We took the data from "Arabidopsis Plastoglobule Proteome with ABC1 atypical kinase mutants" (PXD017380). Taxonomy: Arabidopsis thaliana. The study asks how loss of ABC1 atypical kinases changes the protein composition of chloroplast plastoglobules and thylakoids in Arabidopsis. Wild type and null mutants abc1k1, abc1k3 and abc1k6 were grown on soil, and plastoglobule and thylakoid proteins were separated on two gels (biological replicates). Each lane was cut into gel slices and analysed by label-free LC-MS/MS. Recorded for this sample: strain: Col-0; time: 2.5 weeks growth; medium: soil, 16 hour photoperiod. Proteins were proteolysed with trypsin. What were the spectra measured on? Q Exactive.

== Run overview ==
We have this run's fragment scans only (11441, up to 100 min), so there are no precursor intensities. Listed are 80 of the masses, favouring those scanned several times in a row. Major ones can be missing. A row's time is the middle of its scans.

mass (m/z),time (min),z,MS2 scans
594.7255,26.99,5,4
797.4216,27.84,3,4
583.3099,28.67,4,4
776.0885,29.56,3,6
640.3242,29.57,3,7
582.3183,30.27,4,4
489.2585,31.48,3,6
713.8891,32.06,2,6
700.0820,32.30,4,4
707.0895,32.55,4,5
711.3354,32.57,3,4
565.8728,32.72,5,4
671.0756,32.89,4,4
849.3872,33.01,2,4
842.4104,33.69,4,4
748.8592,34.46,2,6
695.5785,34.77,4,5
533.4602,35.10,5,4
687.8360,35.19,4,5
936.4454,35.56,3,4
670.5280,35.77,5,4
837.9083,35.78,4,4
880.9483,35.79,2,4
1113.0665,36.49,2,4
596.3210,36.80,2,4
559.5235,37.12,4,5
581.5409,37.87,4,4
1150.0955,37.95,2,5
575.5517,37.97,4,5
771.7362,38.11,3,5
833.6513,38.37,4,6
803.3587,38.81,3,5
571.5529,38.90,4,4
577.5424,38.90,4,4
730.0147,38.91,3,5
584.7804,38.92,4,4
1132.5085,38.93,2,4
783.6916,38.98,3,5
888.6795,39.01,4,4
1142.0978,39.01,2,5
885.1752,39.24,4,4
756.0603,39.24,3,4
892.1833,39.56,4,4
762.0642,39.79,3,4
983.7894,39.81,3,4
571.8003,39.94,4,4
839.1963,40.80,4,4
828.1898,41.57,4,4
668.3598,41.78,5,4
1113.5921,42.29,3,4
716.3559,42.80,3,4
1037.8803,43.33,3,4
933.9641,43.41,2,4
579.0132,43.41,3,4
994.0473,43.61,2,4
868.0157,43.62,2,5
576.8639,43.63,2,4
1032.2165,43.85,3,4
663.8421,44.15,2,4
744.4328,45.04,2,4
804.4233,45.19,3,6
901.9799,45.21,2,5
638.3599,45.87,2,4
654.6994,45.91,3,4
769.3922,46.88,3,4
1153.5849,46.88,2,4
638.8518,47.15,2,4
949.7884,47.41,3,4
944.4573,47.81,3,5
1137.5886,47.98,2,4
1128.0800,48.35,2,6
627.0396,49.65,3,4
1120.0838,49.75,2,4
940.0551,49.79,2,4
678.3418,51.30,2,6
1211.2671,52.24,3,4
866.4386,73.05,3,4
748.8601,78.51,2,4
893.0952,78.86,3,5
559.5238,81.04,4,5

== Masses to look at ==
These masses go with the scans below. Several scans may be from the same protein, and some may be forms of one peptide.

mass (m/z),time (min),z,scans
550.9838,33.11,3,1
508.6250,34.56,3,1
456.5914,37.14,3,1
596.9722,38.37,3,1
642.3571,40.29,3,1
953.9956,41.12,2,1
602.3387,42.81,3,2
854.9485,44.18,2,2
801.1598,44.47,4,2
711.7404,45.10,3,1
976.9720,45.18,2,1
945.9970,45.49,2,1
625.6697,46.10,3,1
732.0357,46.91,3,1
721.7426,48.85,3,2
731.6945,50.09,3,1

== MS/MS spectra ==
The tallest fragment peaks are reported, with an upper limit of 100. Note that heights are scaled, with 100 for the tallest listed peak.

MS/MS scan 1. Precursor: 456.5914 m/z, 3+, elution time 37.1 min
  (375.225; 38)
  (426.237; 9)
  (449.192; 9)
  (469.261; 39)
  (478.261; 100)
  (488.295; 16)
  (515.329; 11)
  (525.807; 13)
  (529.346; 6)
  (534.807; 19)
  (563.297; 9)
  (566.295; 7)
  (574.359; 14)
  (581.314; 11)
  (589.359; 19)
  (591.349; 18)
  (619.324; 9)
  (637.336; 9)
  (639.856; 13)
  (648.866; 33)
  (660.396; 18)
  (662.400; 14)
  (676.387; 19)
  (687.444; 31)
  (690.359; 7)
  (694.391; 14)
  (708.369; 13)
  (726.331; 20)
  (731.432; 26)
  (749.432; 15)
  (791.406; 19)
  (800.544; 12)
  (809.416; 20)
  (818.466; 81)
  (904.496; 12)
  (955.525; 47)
Peak identities: y9^2+ = 478.261, y8 = 818.466, y9 = 955.525, y9-18^2+ = 469.261, y3 = 375.225, y12^2+ = 648.866, y7 = 731.432, y10^2+ = 534.807, y5 = 589.359, y11^2+ = 591.349, y6 = 660.396, b7 = 708.369, y10-18^2+ = 525.807, y12-18^2+ = 639.856, b6 = 637.336, b6-18 = 619.324, b7-18 = 690.359
Assignment: ADLIHSAATILDK - 0.99

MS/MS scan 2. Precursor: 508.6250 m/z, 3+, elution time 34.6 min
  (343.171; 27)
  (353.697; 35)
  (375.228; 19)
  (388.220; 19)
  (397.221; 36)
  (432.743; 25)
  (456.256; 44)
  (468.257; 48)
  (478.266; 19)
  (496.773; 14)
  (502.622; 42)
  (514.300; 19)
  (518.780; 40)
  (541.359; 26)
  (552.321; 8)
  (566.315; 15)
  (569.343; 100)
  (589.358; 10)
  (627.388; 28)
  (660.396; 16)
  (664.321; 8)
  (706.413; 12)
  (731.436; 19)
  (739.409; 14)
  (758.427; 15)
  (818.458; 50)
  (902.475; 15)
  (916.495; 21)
Relative to scan 1, the neutral mass is about 156.10 Da heavier. Shared peaks include that scan's y3, y5, y6, y7, y8 and y9^2+.
Peak identities: b5 = 569.343, y8 = 818.458, b9^2+ = 468.257, b4 = 456.256, prec-18^3+ = 502.622, b10^2+ = 518.780, b7^2+ = 397.221, b6^2+ = 353.697, b3 = 343.171, b8^2+ = 432.743, b7-18^2+ = 388.220, y9^2+ = 478.266, y3 = 375.228, y7 = 731.436, y6 = 660.396, b11-18^2+ = 566.315, b6 = 706.413, y5 = 589.358, b5-17 = 552.321
Assignment: RADLIHSAATILDK - 0.99

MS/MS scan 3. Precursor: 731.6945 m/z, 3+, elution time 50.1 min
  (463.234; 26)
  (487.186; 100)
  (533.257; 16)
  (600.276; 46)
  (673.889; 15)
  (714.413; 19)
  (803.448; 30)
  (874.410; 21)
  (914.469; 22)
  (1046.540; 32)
Peak identities: b4 = 487.186, b5 = 600.276, y10 = 1046.540, y8 = 803.448, y4 = 463.234, y9-17 = 914.469
Assignment: (-17.03)-QM(+15.99)LDLESLAFDQGGLLMANK - 0.90

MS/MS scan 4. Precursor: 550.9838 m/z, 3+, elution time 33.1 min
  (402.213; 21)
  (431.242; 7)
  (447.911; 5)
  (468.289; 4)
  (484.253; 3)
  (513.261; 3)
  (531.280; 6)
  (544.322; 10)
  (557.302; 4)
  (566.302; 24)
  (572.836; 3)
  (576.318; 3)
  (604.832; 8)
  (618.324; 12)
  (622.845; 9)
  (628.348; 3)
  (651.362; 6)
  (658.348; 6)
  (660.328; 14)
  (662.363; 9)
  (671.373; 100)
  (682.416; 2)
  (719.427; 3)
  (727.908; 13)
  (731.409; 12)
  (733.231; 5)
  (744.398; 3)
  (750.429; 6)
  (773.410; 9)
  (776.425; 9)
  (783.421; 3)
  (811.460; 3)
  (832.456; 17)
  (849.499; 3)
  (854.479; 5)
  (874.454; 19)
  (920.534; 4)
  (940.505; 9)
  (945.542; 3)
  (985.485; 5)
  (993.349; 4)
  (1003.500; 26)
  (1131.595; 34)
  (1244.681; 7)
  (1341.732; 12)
Peak identities: y12^2+ = 671.373, y10 = 1131.595, y9 = 1003.500, y10^2+ = 566.302, y8 = 874.454, y6 = 660.328, y13^2+ = 727.908, y12 = 1341.732, y12-18^2+ = 662.363, y7 = 773.410, y11^2+ = 622.845, y11 = 1244.681, y5 = 531.280, y9-18 = 985.485, y10-18^2+ = 557.302, b14-17^2+ = 744.398, int(PIKETL) = 682.416
Assignment: VPIPIKETLEEPSAK - 0.99

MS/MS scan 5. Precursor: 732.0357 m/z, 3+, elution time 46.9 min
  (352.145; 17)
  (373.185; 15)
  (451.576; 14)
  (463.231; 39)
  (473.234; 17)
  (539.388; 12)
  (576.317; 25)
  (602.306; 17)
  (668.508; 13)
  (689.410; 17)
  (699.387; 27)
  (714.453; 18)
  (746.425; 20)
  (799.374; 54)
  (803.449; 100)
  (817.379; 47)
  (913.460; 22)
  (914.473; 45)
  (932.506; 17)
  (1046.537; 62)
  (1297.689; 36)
Against scan 3, this peptide measures about 1.02 Da heavier. Shared peaks include that scan's y4, y8 and y10.
Peak identities: y8 = 803.449, y10 = 1046.537, b7-18 = 799.374, b7 = 817.379, y9-17 = 914.473, y4 = 463.231, y5 = 576.317, y7 = 746.425, y6 = 689.410, b3 = 373.185
Assignment: QMLDLESLAFDQGGLLMANK - 0.90

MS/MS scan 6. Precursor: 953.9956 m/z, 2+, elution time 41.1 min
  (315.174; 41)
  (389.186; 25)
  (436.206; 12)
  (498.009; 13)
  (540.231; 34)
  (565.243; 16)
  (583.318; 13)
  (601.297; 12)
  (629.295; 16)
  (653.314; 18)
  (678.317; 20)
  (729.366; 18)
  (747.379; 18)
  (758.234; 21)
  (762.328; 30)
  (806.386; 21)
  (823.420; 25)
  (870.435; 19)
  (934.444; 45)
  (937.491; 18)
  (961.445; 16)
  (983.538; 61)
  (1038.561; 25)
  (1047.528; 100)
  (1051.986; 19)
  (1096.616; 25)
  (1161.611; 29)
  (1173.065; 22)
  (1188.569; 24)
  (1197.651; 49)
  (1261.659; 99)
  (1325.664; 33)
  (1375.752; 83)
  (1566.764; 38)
Peak identities: y8 = 1047.528, y10 = 1261.659, y7 = 934.444, y9-64 = 1096.616, y6 = 806.386, b7 = 747.379, b7-18 = 729.366, y4 = 565.243, b6-17 = 629.295
Assignment: TNVAM(+15.99)LTILQQLEM(+15.99)NR - 0.90

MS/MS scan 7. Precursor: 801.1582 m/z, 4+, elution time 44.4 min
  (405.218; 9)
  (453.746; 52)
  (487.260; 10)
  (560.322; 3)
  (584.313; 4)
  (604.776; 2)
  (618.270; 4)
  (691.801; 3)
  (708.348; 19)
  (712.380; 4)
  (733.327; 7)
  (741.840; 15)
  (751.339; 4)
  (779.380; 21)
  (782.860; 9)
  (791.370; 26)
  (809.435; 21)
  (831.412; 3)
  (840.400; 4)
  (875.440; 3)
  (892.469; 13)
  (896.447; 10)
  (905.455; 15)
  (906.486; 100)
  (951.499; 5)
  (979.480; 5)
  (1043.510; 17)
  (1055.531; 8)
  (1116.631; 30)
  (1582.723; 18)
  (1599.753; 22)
Peak identities: y7 = 906.486, y7^2+ = 453.746, y9 = 1116.631, b13-18^2+ = 791.370, b13 = 1599.753, y6 = 809.435, b13-17 = 1582.723, b17^2+ = 1043.510, b12-18^2+ = 741.840, b15^2+ = 905.455, int(PIFE) = 487.260, b15-18^2+ = 896.447, b3 = 405.218, b14-17^2+ = 840.400, y4 = 584.313, y5 = 712.380, b10-17^2+ = 618.270, b11-17^2+ = 691.801
Assignment: QYIDEDHTLHFTVPIFEPLPPQYFVR - 0.90
Apparently also in the isolation window: QYNLDNM(+15.99)MDGFYIAPAFMDK/3 at m/z 800.69, with y6 = 708.348, y7 = 779.380, y8 = 892.469, y9 = 1055.531

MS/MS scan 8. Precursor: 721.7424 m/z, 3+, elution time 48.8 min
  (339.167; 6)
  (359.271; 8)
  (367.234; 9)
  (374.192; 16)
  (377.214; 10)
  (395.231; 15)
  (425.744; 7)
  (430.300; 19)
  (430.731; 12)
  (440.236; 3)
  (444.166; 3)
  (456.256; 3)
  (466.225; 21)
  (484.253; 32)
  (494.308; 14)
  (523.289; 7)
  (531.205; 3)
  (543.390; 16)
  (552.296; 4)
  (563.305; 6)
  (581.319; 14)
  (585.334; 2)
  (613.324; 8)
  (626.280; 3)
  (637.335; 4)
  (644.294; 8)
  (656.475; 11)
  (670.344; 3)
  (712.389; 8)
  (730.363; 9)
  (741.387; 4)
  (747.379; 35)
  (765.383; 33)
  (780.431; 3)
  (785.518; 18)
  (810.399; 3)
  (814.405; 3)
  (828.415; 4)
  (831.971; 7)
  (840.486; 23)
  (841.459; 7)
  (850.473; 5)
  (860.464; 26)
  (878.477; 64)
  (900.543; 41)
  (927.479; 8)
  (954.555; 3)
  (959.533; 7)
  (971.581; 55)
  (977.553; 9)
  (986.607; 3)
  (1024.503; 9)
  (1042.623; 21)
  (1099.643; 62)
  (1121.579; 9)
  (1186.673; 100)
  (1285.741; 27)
Peak identities: y12 = 1186.673, b9 = 878.477, y11 = 1099.643, y9 = 971.581, y8 = 900.543, b8-18 = 747.379, b5 = 484.253, y13 = 1285.741, b9-18 = 860.464, y17^2+ = 840.486, y10 = 1042.623, y4 = 430.300, y7 = 785.518, y5 = 543.390, int(PPSI) = 395.231, y6 = 656.475, b10 = 977.553, y3 = 359.271, y17-17^2+ = 831.971, b10-18 = 959.533, b4-17 = 339.167, y9-17 = 954.555, a5 = 456.256
Assignment: QLGGQPPSIVSGAADEILAVLK - 0.99

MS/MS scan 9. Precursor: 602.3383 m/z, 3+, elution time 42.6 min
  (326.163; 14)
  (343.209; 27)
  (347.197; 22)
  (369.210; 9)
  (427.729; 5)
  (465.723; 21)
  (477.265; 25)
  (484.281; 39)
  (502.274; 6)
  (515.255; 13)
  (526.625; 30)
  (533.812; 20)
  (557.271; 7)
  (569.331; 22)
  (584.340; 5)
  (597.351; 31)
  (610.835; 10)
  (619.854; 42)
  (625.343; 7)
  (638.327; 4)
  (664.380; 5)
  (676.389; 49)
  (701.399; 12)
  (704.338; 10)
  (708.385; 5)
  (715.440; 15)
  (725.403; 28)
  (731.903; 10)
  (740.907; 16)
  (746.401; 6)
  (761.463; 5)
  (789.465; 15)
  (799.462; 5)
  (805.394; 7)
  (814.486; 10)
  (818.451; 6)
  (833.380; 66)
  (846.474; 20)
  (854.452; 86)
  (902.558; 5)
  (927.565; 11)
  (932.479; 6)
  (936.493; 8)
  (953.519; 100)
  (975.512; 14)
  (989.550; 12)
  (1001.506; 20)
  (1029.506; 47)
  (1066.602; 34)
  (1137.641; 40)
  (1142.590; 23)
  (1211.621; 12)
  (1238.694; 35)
Peak identities: y8 = 953.519, y7 = 854.452, y12^2+ = 676.389, y11^2+ = 619.854, y10 = 1137.641, y11 = 1238.694, y9 = 1066.602, y5 = 597.351, y14^3+ = 526.625, y6 = 725.403, y8^2+ = 477.265, y10^2+ = 569.331, y3 = 347.197, y9^2+ = 533.812, y13^2+ = 740.907, y13-18^2+ = 731.903, y11-18^2+ = 610.835, y8-17 = 936.493, y6-17 = 708.385, y7^2+ = 427.729
Assignment: GLGPELTAIVEQLHATR - 0.99
Apparently also in the isolation window: GIDRDFEPVLSMTPLN/3 at m/z 601.97, with b5 = 557.271, b6 = 704.338, b7 = 833.380, b9 = 1029.506, b10 = 1142.590

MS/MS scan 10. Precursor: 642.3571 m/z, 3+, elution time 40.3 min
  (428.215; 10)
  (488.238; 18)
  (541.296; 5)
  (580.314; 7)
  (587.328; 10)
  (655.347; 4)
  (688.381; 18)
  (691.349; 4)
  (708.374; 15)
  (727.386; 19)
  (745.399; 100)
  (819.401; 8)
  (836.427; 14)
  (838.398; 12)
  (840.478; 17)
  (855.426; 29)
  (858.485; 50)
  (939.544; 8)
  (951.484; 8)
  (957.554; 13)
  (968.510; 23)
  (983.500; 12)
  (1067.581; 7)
Peak identities: y7 = 745.399, y8 = 858.485, b8 = 855.426, b9 = 968.510, y7-18 = 727.386, y6 = 688.381, y8-18 = 840.478, b7-18 = 708.374, y9 = 957.554, b8-17 = 838.398, y5 = 587.328, b4 = 428.215, y9-18 = 939.544, b9-17 = 951.484, b10 = 1067.581, b5 = 541.296, b6 = 655.347
Assignment: LADQLNAEIVLGTVQNAR - 0.99

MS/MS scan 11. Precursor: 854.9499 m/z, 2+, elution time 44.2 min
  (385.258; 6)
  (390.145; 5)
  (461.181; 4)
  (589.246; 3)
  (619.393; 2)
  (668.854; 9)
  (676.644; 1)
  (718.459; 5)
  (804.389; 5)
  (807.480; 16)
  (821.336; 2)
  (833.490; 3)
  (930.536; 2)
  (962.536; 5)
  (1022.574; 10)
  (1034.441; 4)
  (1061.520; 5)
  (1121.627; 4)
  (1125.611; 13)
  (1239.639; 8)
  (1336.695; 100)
Peak identities: y11 = 1336.695, y9 = 1125.611, y11^2+ = 668.854, y10 = 1239.639, y6 = 718.459, y8 = 962.536, y7 = 833.490, y5 = 619.393
Assignment: SATLPNYEDVALFLR - 0.99

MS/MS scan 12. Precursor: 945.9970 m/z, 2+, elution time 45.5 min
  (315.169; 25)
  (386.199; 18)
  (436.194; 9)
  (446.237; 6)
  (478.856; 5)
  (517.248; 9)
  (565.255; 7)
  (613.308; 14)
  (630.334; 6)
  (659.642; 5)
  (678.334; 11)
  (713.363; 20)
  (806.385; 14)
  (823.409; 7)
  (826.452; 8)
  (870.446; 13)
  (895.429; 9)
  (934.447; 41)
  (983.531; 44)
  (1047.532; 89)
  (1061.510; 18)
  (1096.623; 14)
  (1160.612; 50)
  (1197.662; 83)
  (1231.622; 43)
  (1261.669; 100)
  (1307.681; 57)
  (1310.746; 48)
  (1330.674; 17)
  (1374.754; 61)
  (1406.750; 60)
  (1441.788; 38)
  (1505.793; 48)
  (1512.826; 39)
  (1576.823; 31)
Relative to scan 6, the neutral mass is about 16.00 Da lighter. The peaks in common include scan 6's y6, y7, y8 and y10.
Peak identities: y10 = 1261.669, y8 = 1047.532, y10-64 = 1197.662, y11 = 1374.754, y9 = 1160.612, y11-64 = 1310.746, y12 = 1505.793, y8-64 = 983.531, y7 = 934.447, y13-64 = 1512.826, y12-64 = 1441.788, y13 = 1576.823, b3 = 315.169, b7-18 = 713.363, b4 = 386.199, y6 = 806.385, y9-64 = 1096.623, b6-17 = 613.308, y7-64 = 870.446, y5 = 678.334, b5 = 517.248, y3 = 436.194, b8-18 = 826.452, b6 = 630.334
Assignment: TNVAMLTILQQLEM(+15.99)NR - 0.99

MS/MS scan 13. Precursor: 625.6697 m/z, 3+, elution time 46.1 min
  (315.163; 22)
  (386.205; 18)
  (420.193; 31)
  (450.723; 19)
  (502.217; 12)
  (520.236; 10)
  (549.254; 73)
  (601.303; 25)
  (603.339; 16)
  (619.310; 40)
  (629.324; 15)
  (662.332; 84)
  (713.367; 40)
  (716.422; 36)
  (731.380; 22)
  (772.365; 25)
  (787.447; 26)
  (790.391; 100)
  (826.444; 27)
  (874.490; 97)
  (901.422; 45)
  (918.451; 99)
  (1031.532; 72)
Against scan 12, the neutral mass is about 15.99 Da lighter. Shared peaks include scan 12's b4. Moved by the same mass: that scan's y5 to 662.332, y6 to 790.391, y7 to 918.451, y8 to 1031.532.
Peak identities: y6 = 790.391, y7 = 918.451, y5 = 662.332, y8 = 1031.532, y7-17 = 901.422, b7-18 = 713.367, b7 = 731.380, y7-18^2+ = 450.723, b4 = 386.205
Assignment: TNVAMLTILQQLEMNR - 0.99

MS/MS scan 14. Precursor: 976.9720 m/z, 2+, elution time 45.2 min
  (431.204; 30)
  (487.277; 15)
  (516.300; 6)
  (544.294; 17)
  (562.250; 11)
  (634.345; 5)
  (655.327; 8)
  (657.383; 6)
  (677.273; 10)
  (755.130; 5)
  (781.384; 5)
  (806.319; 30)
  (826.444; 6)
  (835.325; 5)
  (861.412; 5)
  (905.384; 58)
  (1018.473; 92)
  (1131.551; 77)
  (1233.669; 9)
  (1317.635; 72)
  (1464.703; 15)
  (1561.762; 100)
Peak identities: y13 = 1561.762, y9 = 1018.473, y10 = 1131.551, y11 = 1317.635, y8 = 905.384, y7 = 806.319, int(PFWI) = 544.294, y12 = 1464.703, y5 = 562.250, y6 = 677.273, y13^2+ = 781.384
Assignment: YVEPFWIIVEDNDGEK - 0.99

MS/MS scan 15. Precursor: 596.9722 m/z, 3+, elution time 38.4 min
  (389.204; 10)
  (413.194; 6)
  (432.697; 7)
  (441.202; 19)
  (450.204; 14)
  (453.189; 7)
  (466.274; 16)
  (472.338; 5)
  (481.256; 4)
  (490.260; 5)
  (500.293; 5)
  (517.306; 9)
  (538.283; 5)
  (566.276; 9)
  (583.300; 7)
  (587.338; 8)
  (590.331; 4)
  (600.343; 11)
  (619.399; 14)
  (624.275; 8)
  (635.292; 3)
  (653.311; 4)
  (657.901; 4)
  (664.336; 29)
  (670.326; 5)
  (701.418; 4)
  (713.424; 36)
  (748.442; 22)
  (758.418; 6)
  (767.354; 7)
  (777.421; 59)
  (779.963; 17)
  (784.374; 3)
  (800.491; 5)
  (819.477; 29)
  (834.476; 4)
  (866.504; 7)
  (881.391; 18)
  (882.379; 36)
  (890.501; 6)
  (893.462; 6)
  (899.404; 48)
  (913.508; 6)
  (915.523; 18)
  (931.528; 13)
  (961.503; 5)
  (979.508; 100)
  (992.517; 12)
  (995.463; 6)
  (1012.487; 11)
Peak identities: y6 = 777.421, b8 = 899.404, y6-64 = 713.424, b8-17 = 882.379, y5 = 664.336, b8-18^2+ = 441.202, b8-18 = 881.391, b8^2+ = 450.204, b9 = 1012.487, b5-17 = 566.276, y4 = 517.306, b4-17 = 453.189, b7-17 = 767.354, b5 = 583.300, y7 = 890.501, b3 = 413.194, b9-17 = 995.463, b6 = 670.326, b6-17 = 653.311, b7 = 784.374
Assignment: QFHGLSNDILM(+15.99)QLEK - 0.99

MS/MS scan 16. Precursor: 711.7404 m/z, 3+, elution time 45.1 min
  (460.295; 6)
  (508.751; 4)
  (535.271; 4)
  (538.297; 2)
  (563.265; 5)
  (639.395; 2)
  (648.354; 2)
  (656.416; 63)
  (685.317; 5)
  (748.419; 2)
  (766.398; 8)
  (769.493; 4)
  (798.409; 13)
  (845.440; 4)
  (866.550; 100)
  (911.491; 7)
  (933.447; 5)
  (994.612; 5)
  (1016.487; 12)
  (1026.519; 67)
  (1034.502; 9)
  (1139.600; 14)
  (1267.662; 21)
Peak identities: y8 = 866.550, b9 = 1026.519, y6 = 656.416, b11 = 1267.662, b10 = 1139.600, b7 = 798.409, b8 = 911.491, y4 = 460.295, y9 = 994.612, b6 = 685.317, y7 = 769.493, y6-17 = 639.395
Assignment: YPPPTELLDLQPLPVTALR - 0.98

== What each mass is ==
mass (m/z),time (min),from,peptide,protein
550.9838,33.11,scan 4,VPIPIKETLEEPSAK,BRR2A
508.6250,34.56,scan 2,RADLIHSAATILDK,BRR2A (or a close relative)
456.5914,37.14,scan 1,ADLIHSAATILDK,BRR2A (or a close relative)
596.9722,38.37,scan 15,QFHGLSNDILM(+15.99)QLEK,BRR2A
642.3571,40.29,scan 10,LADQLNAEIVLGTVQNAR,BRR2A
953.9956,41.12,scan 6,TNVAM(+15.99)LTILQQLEM(+15.99)NR,BRR2A
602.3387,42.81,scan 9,GLGPELTAIVEQLHATR,BRR2A
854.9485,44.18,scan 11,SATLPNYEDVALFLR,BRR2A
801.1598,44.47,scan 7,QYIDEDHTLHFTVPIFEPLPPQYFVR,BRR2A
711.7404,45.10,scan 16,YPPPTELLDLQPLPVTALR,BRR2A
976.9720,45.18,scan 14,YVEPFWIIVEDNDGEK,BRR2A (or a close relative)
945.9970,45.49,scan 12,TNVAMLTILQQLEM(+15.99)NR,BRR2A
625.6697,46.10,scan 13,TNVAMLTILQQLEMNR,BRR2A
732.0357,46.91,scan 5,QMLDLESLAFDQGGLLMANK,BRR2A
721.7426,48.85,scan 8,QLGGQPPSIVSGAADEILAVLK,BRR2A
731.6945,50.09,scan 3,(-17.03)-QM(+15.99)LDLESLAFDQGGLLMANK,BRR2A

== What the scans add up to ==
- Scans 1, 2, 3, 4, 5, 6, 7, 8, 9, 10, 11, 12, 13, 14, 15 and 16: 13 peptides of DExH-box ATP-dependent RNA helicase DExH12 (BRR2A, Q9SYP1). These scans cover residues 131-152, 365-381, 432-451, 534-549, 676-690, 921-938, 977-990, 1068-1082, 1155-1169, 1241-1256, 1268-1293 and 1319-1337 of its 2171 residues. 3 of the peptides could also come from a close relative.